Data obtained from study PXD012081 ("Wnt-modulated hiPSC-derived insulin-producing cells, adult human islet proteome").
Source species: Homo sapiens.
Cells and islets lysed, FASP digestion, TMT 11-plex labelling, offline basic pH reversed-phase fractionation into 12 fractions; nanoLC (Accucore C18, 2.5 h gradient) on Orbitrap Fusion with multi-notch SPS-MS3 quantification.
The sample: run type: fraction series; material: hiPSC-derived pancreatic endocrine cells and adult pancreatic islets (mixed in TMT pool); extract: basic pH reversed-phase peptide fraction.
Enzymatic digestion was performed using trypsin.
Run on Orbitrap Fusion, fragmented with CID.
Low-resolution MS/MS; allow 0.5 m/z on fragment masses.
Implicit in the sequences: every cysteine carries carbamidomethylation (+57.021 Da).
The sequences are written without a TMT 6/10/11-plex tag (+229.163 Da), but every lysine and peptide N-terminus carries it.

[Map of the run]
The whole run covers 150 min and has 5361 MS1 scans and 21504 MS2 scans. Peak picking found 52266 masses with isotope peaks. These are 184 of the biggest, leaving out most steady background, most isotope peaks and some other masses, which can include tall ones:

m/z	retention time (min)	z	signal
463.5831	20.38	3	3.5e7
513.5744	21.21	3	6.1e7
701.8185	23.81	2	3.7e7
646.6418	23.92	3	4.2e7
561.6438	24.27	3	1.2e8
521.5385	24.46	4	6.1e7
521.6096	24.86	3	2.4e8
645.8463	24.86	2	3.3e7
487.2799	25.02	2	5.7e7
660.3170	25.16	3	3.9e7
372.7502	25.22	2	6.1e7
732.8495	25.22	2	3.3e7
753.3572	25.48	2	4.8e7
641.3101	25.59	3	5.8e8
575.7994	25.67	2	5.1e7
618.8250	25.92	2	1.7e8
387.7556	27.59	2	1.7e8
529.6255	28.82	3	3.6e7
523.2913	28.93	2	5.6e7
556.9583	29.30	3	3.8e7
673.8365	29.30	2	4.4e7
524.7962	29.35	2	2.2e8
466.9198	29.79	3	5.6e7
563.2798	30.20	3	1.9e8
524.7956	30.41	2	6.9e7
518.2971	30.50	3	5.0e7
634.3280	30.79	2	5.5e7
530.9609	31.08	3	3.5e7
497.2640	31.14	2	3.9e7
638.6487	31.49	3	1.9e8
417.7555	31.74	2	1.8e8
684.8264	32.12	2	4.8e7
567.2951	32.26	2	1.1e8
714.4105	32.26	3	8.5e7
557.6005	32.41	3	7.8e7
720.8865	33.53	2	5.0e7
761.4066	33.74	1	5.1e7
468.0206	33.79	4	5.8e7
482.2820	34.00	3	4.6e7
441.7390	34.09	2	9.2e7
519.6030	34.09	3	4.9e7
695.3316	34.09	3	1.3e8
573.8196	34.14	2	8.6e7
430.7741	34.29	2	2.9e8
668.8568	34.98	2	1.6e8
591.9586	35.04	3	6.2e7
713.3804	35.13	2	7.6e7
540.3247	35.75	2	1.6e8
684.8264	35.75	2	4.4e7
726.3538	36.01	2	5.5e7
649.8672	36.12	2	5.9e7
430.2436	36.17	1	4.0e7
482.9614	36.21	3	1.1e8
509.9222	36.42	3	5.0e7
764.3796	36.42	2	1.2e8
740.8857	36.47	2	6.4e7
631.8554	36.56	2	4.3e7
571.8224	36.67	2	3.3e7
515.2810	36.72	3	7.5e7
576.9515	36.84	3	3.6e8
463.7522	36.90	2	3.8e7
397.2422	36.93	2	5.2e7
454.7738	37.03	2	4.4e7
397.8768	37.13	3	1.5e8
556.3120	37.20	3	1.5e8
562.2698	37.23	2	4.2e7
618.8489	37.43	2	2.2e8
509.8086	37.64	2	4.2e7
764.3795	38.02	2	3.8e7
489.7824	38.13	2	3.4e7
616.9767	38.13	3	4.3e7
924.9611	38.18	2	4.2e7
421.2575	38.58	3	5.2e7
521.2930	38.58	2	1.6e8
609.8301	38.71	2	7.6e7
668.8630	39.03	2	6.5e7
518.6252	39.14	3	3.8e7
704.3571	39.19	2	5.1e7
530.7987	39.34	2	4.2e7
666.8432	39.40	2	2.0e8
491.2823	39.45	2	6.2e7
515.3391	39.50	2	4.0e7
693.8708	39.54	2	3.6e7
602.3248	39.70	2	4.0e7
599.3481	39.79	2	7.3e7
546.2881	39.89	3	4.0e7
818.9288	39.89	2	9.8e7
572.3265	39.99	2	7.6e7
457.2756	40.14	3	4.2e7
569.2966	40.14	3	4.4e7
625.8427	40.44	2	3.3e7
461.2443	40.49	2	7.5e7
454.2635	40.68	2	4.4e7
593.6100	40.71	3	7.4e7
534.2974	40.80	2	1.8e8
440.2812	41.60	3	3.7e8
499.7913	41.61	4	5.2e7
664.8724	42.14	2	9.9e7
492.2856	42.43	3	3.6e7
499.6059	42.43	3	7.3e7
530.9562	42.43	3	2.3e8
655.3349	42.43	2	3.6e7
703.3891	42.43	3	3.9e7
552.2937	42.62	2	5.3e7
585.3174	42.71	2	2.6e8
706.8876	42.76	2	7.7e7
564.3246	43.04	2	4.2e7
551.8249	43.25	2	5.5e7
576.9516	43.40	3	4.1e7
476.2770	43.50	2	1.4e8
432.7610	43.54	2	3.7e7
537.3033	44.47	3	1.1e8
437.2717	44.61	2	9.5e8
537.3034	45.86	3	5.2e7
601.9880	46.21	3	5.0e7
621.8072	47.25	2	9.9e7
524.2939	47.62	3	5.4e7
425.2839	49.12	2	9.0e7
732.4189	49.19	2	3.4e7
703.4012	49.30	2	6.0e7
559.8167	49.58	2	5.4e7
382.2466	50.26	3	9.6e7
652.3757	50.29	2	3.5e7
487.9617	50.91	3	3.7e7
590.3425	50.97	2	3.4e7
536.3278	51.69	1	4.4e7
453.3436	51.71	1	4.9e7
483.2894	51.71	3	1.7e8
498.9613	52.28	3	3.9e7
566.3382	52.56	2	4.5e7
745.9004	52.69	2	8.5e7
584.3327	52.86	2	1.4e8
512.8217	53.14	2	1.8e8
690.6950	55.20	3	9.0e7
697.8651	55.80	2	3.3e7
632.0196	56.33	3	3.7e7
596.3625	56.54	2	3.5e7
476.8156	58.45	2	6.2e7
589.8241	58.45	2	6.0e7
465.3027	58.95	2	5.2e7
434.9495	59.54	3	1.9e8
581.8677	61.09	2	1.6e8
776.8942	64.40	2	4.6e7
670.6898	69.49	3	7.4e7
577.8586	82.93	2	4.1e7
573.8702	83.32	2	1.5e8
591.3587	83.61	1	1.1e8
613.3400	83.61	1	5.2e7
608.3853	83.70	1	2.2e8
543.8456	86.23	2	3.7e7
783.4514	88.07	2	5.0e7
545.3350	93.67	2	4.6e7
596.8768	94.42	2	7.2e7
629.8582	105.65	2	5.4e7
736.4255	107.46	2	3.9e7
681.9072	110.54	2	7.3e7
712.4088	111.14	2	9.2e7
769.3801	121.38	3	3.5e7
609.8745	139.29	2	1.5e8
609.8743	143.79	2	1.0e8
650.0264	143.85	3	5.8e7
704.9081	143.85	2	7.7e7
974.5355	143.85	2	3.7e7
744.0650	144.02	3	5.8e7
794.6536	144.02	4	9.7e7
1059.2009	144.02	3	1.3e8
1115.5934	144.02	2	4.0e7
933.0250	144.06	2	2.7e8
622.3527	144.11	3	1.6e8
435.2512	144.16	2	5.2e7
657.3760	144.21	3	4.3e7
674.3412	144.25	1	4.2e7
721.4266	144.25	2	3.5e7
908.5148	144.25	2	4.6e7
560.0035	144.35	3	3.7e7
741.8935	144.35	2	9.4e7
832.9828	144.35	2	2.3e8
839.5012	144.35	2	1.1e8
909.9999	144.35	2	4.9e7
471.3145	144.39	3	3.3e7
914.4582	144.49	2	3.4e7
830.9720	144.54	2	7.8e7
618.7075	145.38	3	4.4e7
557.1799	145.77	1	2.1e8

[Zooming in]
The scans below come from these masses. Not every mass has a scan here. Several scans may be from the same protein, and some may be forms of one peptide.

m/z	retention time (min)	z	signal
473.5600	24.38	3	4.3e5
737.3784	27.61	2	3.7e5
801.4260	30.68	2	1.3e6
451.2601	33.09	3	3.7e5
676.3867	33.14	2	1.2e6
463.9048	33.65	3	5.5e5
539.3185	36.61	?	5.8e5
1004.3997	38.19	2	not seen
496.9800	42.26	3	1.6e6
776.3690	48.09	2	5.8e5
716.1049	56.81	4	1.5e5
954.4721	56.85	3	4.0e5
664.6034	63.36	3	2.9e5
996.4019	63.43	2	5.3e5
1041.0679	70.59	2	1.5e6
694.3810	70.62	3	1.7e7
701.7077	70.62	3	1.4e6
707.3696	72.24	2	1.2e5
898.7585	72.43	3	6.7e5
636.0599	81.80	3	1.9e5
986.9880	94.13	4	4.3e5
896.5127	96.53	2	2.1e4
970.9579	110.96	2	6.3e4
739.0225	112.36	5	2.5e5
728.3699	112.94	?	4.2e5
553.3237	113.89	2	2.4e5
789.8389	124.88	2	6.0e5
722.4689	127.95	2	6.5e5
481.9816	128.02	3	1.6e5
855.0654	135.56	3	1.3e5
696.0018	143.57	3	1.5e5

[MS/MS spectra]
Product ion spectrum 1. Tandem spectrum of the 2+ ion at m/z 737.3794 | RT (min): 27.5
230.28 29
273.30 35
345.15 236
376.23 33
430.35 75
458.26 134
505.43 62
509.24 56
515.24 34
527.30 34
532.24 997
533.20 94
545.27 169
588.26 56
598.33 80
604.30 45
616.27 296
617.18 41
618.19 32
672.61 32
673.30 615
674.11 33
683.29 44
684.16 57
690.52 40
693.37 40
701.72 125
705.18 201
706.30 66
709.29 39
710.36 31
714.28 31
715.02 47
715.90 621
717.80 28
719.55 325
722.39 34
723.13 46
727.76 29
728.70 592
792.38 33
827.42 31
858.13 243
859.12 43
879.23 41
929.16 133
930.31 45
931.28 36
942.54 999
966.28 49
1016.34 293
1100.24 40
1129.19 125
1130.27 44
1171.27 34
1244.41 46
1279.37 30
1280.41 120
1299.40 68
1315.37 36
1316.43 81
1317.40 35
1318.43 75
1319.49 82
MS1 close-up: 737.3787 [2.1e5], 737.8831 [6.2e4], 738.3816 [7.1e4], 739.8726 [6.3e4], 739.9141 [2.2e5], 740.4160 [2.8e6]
Rank 1: DISAPNDGTAQR
P(correct): 99%
Explained peaks: 345.15 = b1 | 430.35 = a2 | 458.26 = b2 | 515.24 = y5-NH3 | 527.30 = b3-H2O | 532.24 = y5 | 533.20 = y5 13C | 545.27 = b3 | 588.26 = a4 | 598.33 = b4-H2O | 616.27 = b4 | 617.18 = b4 13C | 728.70 = precursor-H2O^2+ | 827.42 = b6 | 858.13 = y8 | 859.12 = y8 13C | 929.16 = y9 | 930.31 = y9 13C | 942.54 = b7 | 1016.34 = y10 | 1129.19 = y11 | 1130.27 = y11 13C | 1299.40 = b11

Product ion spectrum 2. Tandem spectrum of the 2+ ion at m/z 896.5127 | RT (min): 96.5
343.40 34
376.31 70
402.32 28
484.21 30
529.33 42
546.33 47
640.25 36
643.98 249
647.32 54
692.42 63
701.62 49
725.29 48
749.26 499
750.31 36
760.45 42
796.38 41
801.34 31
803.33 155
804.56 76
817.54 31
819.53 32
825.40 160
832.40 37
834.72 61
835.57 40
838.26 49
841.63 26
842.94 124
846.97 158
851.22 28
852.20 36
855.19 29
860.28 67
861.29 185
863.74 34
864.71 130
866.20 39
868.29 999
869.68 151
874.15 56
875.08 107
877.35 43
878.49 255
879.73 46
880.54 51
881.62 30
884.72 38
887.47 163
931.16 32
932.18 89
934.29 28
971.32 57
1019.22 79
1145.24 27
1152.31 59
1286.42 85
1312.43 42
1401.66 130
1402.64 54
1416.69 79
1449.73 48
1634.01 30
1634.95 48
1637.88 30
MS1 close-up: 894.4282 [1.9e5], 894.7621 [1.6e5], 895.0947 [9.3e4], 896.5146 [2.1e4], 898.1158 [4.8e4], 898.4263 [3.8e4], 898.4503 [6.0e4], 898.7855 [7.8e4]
Rank 1: LHCYQTLTGIK
P(correct): 99%
Explained peaks: 376.31 = y1 | 529.33 = y3-NH3 | 546.33 = y3 | 640.25 = b3 | 647.32 = y4 | 725.29 = y10^2+ | 760.45 = y5 | 803.33 = b4 | 861.29 = y6 | 887.47 = precursor-H2O^2+ | 1286.42 = b9-NH3 | 1416.69 = b10 | 1449.73 = y10

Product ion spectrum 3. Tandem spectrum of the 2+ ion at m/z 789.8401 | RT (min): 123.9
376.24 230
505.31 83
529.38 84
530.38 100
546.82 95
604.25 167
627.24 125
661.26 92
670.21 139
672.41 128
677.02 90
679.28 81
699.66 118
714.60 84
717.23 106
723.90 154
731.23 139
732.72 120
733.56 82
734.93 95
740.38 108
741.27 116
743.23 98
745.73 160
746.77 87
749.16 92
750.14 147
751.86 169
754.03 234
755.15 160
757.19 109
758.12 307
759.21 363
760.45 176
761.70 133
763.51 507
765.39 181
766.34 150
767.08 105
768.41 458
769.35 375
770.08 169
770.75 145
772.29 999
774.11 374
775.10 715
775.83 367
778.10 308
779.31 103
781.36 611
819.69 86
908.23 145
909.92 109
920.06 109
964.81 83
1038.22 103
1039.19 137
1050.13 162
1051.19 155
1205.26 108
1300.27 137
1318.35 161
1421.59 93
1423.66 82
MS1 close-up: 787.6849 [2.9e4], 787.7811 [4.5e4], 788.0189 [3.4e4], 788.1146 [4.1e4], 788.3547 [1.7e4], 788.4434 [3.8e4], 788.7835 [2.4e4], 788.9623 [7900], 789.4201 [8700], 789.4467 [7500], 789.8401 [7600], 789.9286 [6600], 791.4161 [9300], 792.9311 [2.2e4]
Rank 1: unknown

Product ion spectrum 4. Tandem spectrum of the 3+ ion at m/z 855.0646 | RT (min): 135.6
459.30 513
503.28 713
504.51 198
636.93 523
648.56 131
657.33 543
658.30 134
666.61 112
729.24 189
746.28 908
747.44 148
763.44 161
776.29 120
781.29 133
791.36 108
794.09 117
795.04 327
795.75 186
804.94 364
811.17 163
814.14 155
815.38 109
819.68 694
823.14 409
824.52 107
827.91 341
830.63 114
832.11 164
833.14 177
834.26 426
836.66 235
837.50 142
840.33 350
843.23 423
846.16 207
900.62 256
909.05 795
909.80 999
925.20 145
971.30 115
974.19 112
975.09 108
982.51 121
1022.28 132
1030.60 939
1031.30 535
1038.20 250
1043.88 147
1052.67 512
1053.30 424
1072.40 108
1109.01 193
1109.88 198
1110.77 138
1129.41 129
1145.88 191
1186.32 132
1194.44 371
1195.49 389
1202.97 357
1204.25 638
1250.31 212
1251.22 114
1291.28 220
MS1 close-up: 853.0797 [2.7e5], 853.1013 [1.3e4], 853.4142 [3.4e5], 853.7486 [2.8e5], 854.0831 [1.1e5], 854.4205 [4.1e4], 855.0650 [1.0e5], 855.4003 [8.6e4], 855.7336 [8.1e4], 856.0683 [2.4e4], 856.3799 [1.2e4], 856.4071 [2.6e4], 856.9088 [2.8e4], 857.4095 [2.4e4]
Rank 1: NDYATMLPDSTEIDQDTINR with a sodium ion in place of a proton (+21.982 Da); the site is not settled
P(correct): 90%
Explained peaks: 459.30 = b2 | 503.28 = y4 | 729.24 = y6-NH3 | 746.28 = y6 | 747.44 = y6 13C | 763.44 = y13^2+ | 776.29 = b5-H2O | 795.75 = b12^2+ | 819.68 = y14^2+ | 909.80 = b14^2+ | 925.20 = b6 | 971.30 = y17^2+ | 1031.30 = b16^2+ | 1052.67 = y18^2+ | 1072.40 = b17-H2O^2+ | 1195.49 = b19^2+ | 1204.25 = y10

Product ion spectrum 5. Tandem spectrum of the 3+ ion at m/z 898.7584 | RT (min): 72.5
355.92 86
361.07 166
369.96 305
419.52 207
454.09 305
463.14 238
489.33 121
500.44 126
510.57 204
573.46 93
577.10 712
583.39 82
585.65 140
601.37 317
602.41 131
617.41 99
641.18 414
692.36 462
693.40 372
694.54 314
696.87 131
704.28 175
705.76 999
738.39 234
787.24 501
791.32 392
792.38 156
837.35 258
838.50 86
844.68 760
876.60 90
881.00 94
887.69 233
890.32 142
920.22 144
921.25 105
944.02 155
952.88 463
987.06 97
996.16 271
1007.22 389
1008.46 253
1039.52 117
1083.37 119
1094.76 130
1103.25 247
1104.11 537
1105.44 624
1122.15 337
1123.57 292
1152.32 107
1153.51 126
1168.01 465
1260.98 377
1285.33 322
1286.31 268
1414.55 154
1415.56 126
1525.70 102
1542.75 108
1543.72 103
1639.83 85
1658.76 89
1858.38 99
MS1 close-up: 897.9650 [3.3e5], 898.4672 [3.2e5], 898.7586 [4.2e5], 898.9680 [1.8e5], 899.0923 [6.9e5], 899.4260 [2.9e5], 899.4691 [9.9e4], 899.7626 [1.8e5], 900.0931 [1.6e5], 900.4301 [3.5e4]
Rank 1: QAATHVSLDQEYDSESSQQWR
P(correct): 98%
Explained peaks: 361.07 = y2 | 369.96 = b5^2+ | 419.52 = b6^2+ | 463.14 = b7^2+ | 489.33 = y3 | 577.10 = b9^2+ | 601.37 = b4 | 602.41 = b4 13C | 617.41 = y4 | 641.18 = b10^2+ | 704.28 = y5 | 705.76 = b11^2+ | 738.39 = b5 | 787.24 = b12^2+ | 791.32 = y6 | 792.38 = y6 13C | 837.35 = b6 | 838.50 = b6 13C | 844.68 = b13^2+ | 887.69 = b14^2+ | 920.22 = y7 | 921.25 = y7 13C | 952.88 = b15^2+ | 987.06 = b16-H2O^2+ | 996.16 = b16^2+ | 1007.22 = y8 | 1039.52 = b17^2+ | 1103.25 = b18^2+ | 1122.15 = y9 | 1152.32 = b9 | 1168.01 = b19^2+ | 1260.98 = b20^2+ | 1285.33 = y10 | 1286.31 = y10 13C | 1414.55 = y11 | 1415.56 = y11 13C

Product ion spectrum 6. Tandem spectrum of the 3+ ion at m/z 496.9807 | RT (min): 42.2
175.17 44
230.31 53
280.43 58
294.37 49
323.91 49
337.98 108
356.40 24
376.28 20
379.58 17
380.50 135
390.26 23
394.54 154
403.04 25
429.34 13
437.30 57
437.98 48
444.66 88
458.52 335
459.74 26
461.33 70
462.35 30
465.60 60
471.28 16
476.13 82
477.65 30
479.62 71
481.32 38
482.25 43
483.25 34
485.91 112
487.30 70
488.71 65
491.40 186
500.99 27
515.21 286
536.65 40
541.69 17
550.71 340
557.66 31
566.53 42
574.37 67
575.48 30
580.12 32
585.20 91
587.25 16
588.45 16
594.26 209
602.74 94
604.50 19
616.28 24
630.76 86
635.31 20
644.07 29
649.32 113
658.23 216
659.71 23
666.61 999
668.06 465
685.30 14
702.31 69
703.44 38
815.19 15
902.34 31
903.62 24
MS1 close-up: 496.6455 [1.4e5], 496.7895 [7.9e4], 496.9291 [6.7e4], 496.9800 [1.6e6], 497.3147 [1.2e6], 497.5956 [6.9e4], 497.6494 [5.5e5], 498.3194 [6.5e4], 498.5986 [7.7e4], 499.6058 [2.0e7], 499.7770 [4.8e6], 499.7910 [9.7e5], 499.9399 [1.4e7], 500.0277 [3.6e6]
Rank 1: KSLQLASQR
P(correct): 99%
Explained peaks: 175.17 = y1 | 337.98 = b2^2+ | 390.26 = y3 | 394.54 = b3^2+ | 458.52 = b4^2+ | 461.33 = y4 | 462.35 = y4 13C | 491.40 = precursor-H2O^3+ | 515.21 = b5^2+ | 550.71 = b6^2+ | 574.37 = y5 | 575.48 = y5 13C | 585.20 = b7-H2O^2+ | 594.26 = b7^2+ | 649.32 = b8-H2O^2+ or b8-NH3^2+ | 658.23 = b8^2+ | 702.31 = y6 | 703.44 = y6 13C

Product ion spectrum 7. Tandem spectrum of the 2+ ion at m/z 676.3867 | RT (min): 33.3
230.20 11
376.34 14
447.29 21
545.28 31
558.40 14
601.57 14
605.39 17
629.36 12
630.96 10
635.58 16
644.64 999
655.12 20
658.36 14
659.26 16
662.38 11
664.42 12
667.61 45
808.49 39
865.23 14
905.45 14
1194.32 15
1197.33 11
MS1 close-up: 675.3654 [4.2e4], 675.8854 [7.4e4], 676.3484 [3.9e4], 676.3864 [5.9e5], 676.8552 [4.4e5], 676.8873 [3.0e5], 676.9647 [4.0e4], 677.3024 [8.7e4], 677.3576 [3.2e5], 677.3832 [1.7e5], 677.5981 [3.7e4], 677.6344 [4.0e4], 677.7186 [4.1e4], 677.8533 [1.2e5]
Rank 1: ASVAAM[Oxidation]EAK
P(correct): 90%
Explained peaks: 376.34 = y1 | 447.29 = y2 | 629.36 = b5 | 667.61 = precursor-H2O^2+ | 905.45 = b7

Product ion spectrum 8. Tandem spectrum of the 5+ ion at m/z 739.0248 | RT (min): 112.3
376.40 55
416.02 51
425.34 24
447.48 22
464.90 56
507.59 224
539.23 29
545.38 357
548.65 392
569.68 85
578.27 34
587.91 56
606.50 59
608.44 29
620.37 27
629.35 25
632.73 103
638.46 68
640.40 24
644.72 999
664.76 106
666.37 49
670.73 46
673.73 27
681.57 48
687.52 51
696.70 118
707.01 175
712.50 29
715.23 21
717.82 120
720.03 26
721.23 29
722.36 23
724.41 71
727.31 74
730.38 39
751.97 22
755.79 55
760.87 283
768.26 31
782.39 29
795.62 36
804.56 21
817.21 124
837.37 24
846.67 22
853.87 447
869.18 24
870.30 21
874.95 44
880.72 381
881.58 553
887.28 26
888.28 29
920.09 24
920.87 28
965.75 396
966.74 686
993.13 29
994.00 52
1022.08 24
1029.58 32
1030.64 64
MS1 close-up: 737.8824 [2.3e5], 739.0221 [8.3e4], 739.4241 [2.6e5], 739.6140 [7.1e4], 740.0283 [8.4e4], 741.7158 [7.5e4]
Rank 1: NKEPPAPAQQLQPQPVAVQGPEPARVEK
P(correct): 99%
Explained peaks: 376.40 = y1 | 548.65 = b6^2+ | 569.68 = y14^3+ | 632.73 = b8^2+ | 644.72 = y16^3+ | 696.70 = b9^2+ | 817.21 = b11^2+ | 853.87 = y14^2+ | 965.75 = y16^2+

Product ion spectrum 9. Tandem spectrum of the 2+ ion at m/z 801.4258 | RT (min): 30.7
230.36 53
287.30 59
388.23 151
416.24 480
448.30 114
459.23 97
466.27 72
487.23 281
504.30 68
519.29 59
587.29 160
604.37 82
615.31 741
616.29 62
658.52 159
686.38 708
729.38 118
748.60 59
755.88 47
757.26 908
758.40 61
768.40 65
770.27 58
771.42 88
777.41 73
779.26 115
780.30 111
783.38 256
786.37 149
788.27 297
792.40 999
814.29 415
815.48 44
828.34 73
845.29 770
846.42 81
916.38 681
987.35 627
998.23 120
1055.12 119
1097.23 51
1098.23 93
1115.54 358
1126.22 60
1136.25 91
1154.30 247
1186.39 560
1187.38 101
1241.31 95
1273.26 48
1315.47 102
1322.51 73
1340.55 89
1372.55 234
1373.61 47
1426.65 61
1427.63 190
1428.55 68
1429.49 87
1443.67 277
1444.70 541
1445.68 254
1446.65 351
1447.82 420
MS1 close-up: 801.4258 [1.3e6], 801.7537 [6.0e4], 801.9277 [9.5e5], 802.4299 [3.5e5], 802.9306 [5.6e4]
Rank 1: GEAQAAGPSGVSVSR
P(correct): 99%
Explained peaks: 287.30 = b1 | 388.23 = a2 | 416.24 = b2 | 448.30 = y4 | 459.23 = a3 | 487.23 = b3 | 587.29 = a4 or y6-NH3 | 604.37 = y6 | 615.31 = b4 | 616.29 = b4 13C | 658.52 = y14^2+ | 686.38 = b5 | 729.38 = a6 | 757.26 = b6 | 758.40 = b6 13C | 770.27 = y8-H2O | 771.42 = y8-NH3 | 786.37 = a7 | 788.27 = y8 | 792.40 = precursor-H2O^2+ | 814.29 = b7 | 815.48 = b7 13C | 828.34 = y9-NH3 | 845.29 = y9 | 846.42 = y9 13C | 916.38 = y10 | 987.35 = y11 | 998.23 = b9 | 1115.54 = y12 | 1154.30 = b11 | 1186.39 = y13 | 1187.38 = y13 13C | 1241.31 = b12 | 1315.47 = y14 | 1322.51 = b13-H2O | 1340.55 = b13 | 1427.63 = b14 | 1428.55 = b14 13C

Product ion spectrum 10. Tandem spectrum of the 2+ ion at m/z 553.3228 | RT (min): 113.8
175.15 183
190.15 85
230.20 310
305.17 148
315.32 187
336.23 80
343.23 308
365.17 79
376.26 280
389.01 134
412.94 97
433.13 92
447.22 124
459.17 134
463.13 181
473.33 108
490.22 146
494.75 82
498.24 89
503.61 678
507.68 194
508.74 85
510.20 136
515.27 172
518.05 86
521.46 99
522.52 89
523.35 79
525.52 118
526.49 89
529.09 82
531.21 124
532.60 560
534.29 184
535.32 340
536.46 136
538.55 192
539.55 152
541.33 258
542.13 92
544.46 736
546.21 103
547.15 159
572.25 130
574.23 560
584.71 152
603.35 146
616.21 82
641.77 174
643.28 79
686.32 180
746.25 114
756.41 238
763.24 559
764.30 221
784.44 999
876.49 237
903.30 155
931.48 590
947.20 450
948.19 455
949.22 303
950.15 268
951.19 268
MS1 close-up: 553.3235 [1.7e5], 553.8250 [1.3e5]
Rank 1: LCAPLFR
P(correct): 98%
Explained peaks: 175.15 = y1 | 305.17 = y2-NH3 | 315.32 = a1 | 343.23 = b1 | 515.27 = y4-NH3 | 532.60 = y4 | 544.46 = precursor-H2O^2+ | 546.21 = a3 | 574.23 = b3 | 603.35 = y5 | 643.28 = a4 | 763.24 = y6 | 764.30 = y6 13C | 784.44 = b5 | 931.48 = b6

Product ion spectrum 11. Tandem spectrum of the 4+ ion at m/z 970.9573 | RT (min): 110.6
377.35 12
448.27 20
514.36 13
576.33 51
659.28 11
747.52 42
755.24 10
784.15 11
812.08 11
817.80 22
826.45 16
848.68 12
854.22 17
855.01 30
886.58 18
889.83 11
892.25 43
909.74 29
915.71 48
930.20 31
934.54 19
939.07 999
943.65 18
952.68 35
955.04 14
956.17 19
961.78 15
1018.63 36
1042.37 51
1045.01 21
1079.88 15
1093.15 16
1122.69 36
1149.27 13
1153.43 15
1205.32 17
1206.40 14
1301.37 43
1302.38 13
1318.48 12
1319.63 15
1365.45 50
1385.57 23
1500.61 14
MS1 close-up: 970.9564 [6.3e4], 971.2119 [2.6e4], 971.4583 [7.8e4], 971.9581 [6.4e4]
Rank 1: VECEPPPDTQCHVTCQQHQLSYEALQPELR picked at isotope +2
P(correct): 50%
Alternative assignments: VECEPPPDTQCHVTCQQ[Deamidated]HQLSYEALQPELR picked at isotope +1 10%; VECEPPPDTQCHVTCQ[Deamidated]QHQLSYEALQPELR picked at isotope +1 10%; VECEPPPDTQCHVTCQQHQ[Deamidated]LSYEALQPELR picked at isotope +1 5%; another sequence or form 25%
Explained peaks for the leading candidate: 747.52 = b4 | 892.25 = b20^3+ | 909.74 = y22^3+ | 1018.63 = b23^3+ | 1045.01 = y26^3+ | 1122.69 = b26^3+ | 1365.45 = b10-NH3

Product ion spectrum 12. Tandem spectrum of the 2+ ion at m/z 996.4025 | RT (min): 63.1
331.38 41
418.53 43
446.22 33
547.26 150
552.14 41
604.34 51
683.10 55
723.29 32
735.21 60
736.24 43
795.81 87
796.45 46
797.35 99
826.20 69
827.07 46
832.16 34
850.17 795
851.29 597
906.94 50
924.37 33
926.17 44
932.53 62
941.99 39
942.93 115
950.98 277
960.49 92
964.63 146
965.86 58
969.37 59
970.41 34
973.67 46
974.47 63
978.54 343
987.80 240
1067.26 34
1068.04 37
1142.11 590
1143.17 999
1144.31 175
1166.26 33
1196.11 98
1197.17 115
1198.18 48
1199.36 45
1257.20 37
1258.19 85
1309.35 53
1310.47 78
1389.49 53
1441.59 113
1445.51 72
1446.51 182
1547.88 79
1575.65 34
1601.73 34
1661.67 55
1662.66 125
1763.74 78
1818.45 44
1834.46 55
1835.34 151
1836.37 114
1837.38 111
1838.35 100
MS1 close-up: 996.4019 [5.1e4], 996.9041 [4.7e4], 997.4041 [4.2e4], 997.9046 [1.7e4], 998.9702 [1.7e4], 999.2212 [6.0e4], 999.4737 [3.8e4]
Rank 1: TSEGMDGCELMCCGR
P(correct): 99%
Explained peaks: 547.26 = b3 | 552.14 = y4 | 604.34 = b4 | 683.10 = y5 | 723.29 = y12^2+ | 735.21 = b5 | 832.16 = b6-H2O | 850.17 = b6 | 1068.04 = y8-NH3 | 1142.11 = y9 | 1196.11 = b9 | 1257.20 = y10 | 1309.35 = b10

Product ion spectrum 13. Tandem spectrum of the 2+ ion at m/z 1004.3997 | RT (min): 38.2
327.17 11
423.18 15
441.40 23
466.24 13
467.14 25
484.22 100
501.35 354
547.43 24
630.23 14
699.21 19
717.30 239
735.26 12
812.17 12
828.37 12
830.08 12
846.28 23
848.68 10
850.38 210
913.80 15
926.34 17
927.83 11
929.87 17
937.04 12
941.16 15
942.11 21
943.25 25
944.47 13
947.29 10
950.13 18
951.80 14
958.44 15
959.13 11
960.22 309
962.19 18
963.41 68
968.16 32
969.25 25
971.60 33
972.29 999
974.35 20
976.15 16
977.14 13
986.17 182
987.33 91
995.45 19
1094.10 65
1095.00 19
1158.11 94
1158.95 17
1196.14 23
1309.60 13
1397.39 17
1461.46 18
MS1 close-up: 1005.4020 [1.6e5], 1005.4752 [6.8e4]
Relative to scan 12, this peptide measures about 15.99 Da heavier. The peaks in common include that scan's b3 and b6. Shifted by that mass: that scan's y9 to 1158.11.
Rank 1: TSEGMDGCELM[Oxidation]CCGR
P(correct): 90%
Explained peaks: 547.43 = b3 | 717.30 = b5-H2O | 850.38 = b6 | 1158.11 = y9 | 1158.95 = y9 13C

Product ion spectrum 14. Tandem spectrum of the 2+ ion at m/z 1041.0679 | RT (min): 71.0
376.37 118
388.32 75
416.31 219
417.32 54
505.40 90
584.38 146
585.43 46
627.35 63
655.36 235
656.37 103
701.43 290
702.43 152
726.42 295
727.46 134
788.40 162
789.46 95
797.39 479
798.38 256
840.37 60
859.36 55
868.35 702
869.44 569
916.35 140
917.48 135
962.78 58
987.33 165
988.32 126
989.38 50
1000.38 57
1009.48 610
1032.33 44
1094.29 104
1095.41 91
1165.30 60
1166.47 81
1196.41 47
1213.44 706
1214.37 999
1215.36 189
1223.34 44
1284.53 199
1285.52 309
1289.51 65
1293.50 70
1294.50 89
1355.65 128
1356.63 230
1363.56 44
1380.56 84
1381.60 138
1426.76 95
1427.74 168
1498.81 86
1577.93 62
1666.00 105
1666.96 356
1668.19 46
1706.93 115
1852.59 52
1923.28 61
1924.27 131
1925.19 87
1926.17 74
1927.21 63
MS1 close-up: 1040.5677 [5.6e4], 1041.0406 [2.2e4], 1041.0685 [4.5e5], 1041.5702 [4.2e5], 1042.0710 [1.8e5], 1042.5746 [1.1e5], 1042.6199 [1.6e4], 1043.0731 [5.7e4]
Rank 1: GEPAAAAAPEAGASPVEK
P(correct): 99%
Explained peaks: 376.37 = y1 | 388.32 = a2 | 416.31 = b2 | 417.32 = b2 13C | 505.40 = y2 | 584.38 = b4 | 585.43 = b4 13C | 627.35 = a5 | 655.36 = b5 | 656.37 = b5 13C | 701.43 = y4 | 702.43 = y4 13C | 726.42 = b6 | 727.46 = b6 13C | 788.40 = y5 | 789.46 = y5 13C | 797.39 = b7 | 798.38 = b7 13C | 840.37 = a8 | 859.36 = y6 | 868.35 = b8 | 916.35 = y7 | 987.33 = y8 | 988.32 = y8 13C | 1094.29 = b10 | 1095.41 = b10 13C | 1165.30 = b11 | 1196.41 = y10-NH3 | 1213.44 = y10 | 1284.53 = y11 | 1293.50 = b13 | 1355.65 = y12 | 1363.56 = b14-NH3 | 1380.56 = b14 | 1426.76 = y13 | 1666.00 = y16

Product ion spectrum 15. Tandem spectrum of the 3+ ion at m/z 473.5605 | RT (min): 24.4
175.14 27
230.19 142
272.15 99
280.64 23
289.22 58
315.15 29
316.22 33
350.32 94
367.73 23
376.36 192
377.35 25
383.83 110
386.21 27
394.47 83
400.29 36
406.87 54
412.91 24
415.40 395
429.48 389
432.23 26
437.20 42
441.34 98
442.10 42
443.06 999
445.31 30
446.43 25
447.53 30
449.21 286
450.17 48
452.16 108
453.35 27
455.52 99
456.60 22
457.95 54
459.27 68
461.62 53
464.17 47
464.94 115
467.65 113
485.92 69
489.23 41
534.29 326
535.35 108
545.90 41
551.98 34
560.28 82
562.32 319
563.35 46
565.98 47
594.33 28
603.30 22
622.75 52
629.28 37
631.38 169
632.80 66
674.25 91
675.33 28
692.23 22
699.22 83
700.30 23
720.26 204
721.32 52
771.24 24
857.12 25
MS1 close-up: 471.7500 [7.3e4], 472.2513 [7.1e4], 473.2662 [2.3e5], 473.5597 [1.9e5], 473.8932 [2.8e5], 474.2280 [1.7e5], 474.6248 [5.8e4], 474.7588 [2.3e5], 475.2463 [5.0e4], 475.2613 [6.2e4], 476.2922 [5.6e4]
Rank 1: VCACHLCGGR
P(correct): 99%
Explained peaks: 175.14 = y1 | 272.15 = y3-NH3 | 289.22 = y3 | 350.32 = y6^2+ | 429.48 = b5^2+ | 449.21 = y4 | 450.17 = y4 13C | 467.65 = precursor-H2O^3+ | 485.92 = b6^2+ | 489.23 = b2 | 545.90 = y9^2+ | 560.28 = b3 | 562.32 = y5 | 563.35 = y5 13C | 594.33 = b8^2+ | 622.75 = b9^2+ | 699.22 = y6 | 700.30 = y6 13C | 720.26 = b4 | 721.32 = b4 13C

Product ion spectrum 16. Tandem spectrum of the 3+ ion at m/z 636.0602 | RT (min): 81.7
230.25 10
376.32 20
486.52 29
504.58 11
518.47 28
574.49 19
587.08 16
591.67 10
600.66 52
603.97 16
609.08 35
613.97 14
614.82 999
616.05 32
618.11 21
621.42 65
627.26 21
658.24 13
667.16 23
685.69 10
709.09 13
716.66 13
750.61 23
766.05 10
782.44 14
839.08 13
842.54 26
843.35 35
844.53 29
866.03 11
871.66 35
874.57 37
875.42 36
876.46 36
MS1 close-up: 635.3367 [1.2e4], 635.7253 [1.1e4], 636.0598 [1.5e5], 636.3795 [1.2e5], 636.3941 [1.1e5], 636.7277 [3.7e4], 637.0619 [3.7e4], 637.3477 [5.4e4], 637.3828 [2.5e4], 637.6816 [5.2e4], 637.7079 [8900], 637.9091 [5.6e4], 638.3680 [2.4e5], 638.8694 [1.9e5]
Rank 1: LM[Oxidation]TSKPAEVVK
P(correct): 99%
Explained peaks: 518.47 = b5^2+ | 614.82 = y7^2+ | 667.16 = b8^2+ | 871.66 = y6

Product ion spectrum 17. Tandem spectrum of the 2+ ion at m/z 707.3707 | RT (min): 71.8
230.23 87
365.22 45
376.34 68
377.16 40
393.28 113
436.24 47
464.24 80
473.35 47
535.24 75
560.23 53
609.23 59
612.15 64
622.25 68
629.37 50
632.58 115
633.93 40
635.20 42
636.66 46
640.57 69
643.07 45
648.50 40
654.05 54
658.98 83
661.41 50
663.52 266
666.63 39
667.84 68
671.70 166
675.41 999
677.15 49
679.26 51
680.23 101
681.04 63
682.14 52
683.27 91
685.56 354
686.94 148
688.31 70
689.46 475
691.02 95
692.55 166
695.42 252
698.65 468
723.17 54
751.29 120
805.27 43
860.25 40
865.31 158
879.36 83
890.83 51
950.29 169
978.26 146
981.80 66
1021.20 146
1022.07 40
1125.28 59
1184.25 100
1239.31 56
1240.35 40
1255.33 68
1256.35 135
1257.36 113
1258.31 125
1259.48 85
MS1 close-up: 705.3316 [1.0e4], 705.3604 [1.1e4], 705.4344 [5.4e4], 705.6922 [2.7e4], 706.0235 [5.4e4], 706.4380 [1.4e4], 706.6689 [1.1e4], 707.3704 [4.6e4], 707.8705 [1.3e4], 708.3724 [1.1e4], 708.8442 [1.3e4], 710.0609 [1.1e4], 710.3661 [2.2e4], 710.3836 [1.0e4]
Rank 1: YAASENIFNR
P(correct): 99%
Explained peaks: 365.22 = a1 | 393.28 = b1 | 464.24 = b2 | 535.24 = b3 | 622.25 = b4 | 698.65 = precursor-H2O^2+ | 751.29 = b5 | 865.31 = b6 | 879.36 = y7 | 950.29 = y8 | 978.26 = b7 | 1021.20 = y9 | 1022.07 = y9 13C | 1125.28 = b8

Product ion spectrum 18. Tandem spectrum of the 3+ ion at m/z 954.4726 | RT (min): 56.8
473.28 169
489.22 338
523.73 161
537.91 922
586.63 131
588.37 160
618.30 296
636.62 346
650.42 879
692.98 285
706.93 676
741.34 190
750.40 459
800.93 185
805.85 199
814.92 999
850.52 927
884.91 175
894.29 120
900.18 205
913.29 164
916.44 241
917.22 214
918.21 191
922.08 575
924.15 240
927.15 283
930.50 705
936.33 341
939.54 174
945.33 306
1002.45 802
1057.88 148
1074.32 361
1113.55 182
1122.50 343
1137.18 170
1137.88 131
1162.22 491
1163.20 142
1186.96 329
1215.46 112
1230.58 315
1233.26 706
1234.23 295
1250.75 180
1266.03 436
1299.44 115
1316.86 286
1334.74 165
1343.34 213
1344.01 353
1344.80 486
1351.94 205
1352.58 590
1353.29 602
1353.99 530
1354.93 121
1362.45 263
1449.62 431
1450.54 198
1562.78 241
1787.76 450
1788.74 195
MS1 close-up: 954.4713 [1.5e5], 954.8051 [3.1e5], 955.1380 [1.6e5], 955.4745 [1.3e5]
Rank 1: TAGEKEPQLSEACGPTEEGAGER
P(correct): 99%
Explained peaks: 473.28 = b5^2+ or y9^2+ | 489.22 = y5 | 537.91 = b6^2+ | 586.63 = b7^2+ | 588.37 = b4 | 618.30 = y6 | 650.42 = b8^2+ | 706.93 = b9^2+ | 750.40 = b10^2+ | 805.85 = b11-H2O^2+ | 814.92 = b11^2+ | 850.52 = b12^2+ | 894.29 = y17^2+ | 930.50 = b13^2+ | 945.33 = y9 | 1002.45 = y10 | 1057.88 = b16^2+ | 1113.55 = b17-H2O^2+ | 1122.50 = b17^2+ | 1137.88 = y19^2+ | 1186.96 = b18^2+ | 1215.46 = y12-H2O or b19^2+ | 1230.58 = y21^2+ | 1266.03 = y22^2+ | 1344.01 = b22^2+ | 1362.45 = y13 | 1449.62 = y14 | 1450.54 = y14 13C | 1562.78 = y15 | 1787.76 = y17 | 1788.74 = y17 13C

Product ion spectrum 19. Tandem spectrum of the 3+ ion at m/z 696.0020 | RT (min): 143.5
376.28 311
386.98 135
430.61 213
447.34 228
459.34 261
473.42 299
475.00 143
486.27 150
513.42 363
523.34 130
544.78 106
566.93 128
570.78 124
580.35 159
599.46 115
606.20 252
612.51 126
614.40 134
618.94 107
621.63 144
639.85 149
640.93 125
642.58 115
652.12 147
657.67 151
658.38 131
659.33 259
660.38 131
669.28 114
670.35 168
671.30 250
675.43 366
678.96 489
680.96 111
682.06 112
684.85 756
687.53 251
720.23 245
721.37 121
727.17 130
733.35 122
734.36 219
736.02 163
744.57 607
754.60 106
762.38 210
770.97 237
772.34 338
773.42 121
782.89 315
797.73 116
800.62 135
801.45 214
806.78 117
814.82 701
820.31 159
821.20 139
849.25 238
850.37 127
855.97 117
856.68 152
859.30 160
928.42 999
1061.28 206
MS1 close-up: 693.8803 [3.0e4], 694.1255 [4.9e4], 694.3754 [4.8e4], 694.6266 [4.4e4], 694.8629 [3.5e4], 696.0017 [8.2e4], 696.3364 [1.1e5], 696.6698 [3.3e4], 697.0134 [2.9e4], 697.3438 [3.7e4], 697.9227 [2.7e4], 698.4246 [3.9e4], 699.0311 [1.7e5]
Rank 1: VTDNISSCMENFNLGR
P(correct): 99%
Explained peaks: 459.34 = y4 | 570.78 = y9^2+ | 606.20 = y5 | 614.40 = y10^2+ | 657.67 = y11^2+ | 659.33 = b4 | 660.38 = b4 13C | 720.23 = y6 | 721.37 = y6 13C | 772.34 = b5 | 773.42 = b5 13C | 814.82 = b12^2+ | 849.25 = y7 | 850.37 = y7 13C | 859.30 = b6 | 928.42 = b14^2+ or b7-H2O

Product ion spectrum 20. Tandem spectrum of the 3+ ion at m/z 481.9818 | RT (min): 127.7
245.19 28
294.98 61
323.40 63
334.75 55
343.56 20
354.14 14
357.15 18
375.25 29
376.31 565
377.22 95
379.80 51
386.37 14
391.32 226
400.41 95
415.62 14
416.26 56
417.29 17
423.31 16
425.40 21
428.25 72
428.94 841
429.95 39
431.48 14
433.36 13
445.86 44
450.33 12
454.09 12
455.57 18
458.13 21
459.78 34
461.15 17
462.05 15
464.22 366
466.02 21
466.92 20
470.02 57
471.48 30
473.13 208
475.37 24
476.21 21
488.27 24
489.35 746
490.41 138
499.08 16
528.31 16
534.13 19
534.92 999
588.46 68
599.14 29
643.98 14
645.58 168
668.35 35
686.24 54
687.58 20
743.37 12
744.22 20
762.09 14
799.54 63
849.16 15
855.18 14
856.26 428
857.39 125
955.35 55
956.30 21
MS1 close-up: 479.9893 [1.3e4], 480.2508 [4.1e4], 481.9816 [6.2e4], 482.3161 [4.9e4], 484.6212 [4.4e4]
Rank 1: LGQASLGVIK
P(correct): 99%
Explained peaks: 323.40 = y4^2+ | 376.31 = y1 | 377.22 = y1 13C | 379.80 = y5^2+ | 391.32 = b6-H2O^2+ | 400.41 = b6^2+ or b2 | 428.94 = b7^2+ | 471.48 = y2-H2O | 489.35 = y2 | 490.41 = y2 13C | 534.92 = b9^2+ | 588.46 = y3 | 645.58 = y4 | 799.54 = b6

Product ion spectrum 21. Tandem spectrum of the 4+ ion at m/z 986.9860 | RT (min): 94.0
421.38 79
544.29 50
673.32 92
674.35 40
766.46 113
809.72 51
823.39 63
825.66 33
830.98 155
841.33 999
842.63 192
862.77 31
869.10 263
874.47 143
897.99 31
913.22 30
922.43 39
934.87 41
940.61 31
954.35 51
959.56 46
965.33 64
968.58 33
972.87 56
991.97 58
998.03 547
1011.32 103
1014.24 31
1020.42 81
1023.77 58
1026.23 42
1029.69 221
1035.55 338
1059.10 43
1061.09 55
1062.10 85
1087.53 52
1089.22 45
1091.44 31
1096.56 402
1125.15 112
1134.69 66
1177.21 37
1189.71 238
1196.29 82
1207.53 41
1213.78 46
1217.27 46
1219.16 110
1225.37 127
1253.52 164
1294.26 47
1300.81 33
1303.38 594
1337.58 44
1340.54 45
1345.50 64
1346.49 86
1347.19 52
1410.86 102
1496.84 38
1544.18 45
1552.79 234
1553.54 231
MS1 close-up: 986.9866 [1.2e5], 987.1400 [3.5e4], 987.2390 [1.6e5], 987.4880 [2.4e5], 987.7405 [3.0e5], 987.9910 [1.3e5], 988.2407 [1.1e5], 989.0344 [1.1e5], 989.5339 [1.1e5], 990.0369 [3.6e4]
Rank 1: VSEEAESQQQWDTSKGEQVSQNGLPAEQGSPR
P(correct): 99%
Explained peaks: 421.38 = y8^2+ | 544.29 = y5 | 673.32 = y6 | 766.46 = b11^2+ | 823.39 = y8-H2O | 841.33 = y8 | 874.47 = b6 or b13^2+ | 954.35 = y9 | 1011.32 = y10 | 1096.56 = b15^2+ | 1125.15 = b16^2+ | 1189.71 = b17^2+ | 1207.53 = y21^2+ | 1253.52 = y12 | 1300.81 = y22^2+ | 1303.38 = b19^2+ | 1340.54 = y13 | 1345.50 = b10 | 1346.49 = b20^2+ | 1410.86 = b21^2+ | 1552.79 = b24^2+

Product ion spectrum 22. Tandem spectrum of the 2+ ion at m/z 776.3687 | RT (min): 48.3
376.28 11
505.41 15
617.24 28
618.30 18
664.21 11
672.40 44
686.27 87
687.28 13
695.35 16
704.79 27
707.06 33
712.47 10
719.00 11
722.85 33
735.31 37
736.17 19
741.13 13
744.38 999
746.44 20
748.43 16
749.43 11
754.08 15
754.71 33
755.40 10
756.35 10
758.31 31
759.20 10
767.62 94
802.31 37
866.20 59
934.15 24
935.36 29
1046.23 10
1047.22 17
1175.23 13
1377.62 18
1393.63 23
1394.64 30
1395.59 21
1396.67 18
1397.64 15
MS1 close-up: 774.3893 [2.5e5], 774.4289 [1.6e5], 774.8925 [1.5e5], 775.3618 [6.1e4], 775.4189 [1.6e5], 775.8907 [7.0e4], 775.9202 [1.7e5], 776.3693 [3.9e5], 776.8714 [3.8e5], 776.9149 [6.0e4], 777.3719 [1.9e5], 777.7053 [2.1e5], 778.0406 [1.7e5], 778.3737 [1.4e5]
Rank 1: TM[Oxidation]SVSDFNYSR
P(correct): 90%
Explained peaks: 686.27 = y5 | 687.28 = y5 13C | 767.62 = precursor-H2O^2+ | 866.20 = b6

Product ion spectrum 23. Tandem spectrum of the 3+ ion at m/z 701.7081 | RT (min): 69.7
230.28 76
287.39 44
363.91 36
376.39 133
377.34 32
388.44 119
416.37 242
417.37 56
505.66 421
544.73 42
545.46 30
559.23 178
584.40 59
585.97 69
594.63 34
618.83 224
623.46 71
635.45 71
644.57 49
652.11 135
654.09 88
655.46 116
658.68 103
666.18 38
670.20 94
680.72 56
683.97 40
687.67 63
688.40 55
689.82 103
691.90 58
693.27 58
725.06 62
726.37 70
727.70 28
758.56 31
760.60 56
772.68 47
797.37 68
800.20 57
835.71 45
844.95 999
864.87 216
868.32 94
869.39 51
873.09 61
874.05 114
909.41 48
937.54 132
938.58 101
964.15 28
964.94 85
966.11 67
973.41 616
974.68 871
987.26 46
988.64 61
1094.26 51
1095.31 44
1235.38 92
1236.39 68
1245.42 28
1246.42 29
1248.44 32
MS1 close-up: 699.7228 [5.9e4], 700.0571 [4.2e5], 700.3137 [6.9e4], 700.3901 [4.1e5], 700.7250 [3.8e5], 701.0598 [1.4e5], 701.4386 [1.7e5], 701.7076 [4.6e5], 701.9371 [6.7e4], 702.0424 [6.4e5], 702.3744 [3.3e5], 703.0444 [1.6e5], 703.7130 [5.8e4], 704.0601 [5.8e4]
Relative to scan 14, this peptide measures about 21.98 Da heavier. Shared peaks include scan 14's b2, b4, b5, b6, b8, y1 and y2.
Rank 1: GEPAAAAAPEAGASPVEK with a sodium ion in place of a proton (+21.982 Da) (unlocalised)
P(correct): 90%
Explained peaks: 287.39 = b1 | 376.39 = y1 | 377.34 = y1 13C | 388.44 = a2 | 416.37 = b2 | 417.37 = b2 13C | 505.66 = y2 | 559.23 = b10^2+ | 584.40 = b4 | 594.63 = b11^2+ | 654.09 = y11^2+ | 655.46 = b5 | 658.68 = b13^2+ | 689.82 = y12^2+ | 725.06 = y13^2+ | 726.37 = b6 | 760.60 = y14^2+ | 800.20 = b16^2+ | 864.87 = b17^2+ | 868.32 = b8 | 869.39 = b8 13C

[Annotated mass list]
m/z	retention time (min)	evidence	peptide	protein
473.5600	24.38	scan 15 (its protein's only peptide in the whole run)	VCACHLCGGR	UHRF1 (rests on one peptide)
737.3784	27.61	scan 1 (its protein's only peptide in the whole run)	DISAPNDGTAQR	TDP1 (rests on one peptide)
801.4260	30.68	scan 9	GEAQAAGPSGVSVSR	KBTBD11
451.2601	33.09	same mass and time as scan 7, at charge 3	ASVAAM[Oxidation]EAK	TP53BP1
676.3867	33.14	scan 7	ASVAAM[Oxidation]EAK	TP53BP1
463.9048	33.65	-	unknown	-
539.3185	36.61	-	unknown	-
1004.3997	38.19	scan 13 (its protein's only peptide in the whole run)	TSEGMDGCELM[Oxidation]CCGR	WNT5A (or a close relative) (rests on one peptide)
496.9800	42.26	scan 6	KSLQLASQR	SKIC3
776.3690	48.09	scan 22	TM[Oxidation]SVSDFNYSR	ERBIN
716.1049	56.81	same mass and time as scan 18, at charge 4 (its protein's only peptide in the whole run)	TAGEKEPQLSEACGPTEEGAGER	ARHGEF40 (rests on one peptide)
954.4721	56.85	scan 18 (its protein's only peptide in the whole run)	TAGEKEPQLSEACGPTEEGAGER	ARHGEF40 (rests on one peptide)
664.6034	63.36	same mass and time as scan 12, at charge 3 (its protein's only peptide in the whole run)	TSEGMDGCELMCCGR	WNT5A (or a close relative) (rests on one peptide)
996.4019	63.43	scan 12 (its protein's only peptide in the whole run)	TSEGMDGCELMCCGR	WNT5A (or a close relative) (rests on one peptide)
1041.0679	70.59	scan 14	GEPAAAAAPEAGASPVEK	MARCKS
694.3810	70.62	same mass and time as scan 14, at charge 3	GEPAAAAAPEAGASPVEK	MARCKS
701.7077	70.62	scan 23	GEPAAAAAPEAGASPVEK with a sodium ion in place of a proton (+21.982 Da); the site is not settled	MARCKS
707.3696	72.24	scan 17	YAASENIFNR	PPP4R1
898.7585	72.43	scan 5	QAATHVSLDQEYDSESSQQWR	TRAPPC8
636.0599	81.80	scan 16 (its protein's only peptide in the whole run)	LM[Oxidation]TSKPAEVVK	INTS4 (rests on one peptide)
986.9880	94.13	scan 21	VSEEAESQQQWDTSKGEQVSQNGLPAEQGSPR	SPTBN1
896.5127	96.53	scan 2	LHCYQTLTGIK	TRAPPC4
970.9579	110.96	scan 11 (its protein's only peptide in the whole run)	VECEPPPDTQCHVTCQQHQLSYEALQPELR picked at isotope +2 (uncertain)	PLXNB1, if the peptide is right (rests on one peptide)
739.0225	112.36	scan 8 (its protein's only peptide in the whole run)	NKEPPAPAQQLQPQPVAVQGPEPARVEK	TMEM165 (rests on one peptide)
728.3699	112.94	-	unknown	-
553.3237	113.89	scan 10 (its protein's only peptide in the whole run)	LCAPLFR	SOAT1 (rests on one peptide)
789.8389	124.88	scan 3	unknown	-
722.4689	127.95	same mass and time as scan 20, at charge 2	LGQASLGVIK	NOC3L
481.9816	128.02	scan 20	LGQASLGVIK	NOC3L
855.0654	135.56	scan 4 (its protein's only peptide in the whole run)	NDYATMLPDSTEIDQDTINR plus a sodium ion in place of a proton (+21.982 Da), site not determined	COL6A2 (rests on one peptide)
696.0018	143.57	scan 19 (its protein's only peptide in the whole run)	VTDNISSCMENFNLGR	THADA (rests on one peptide)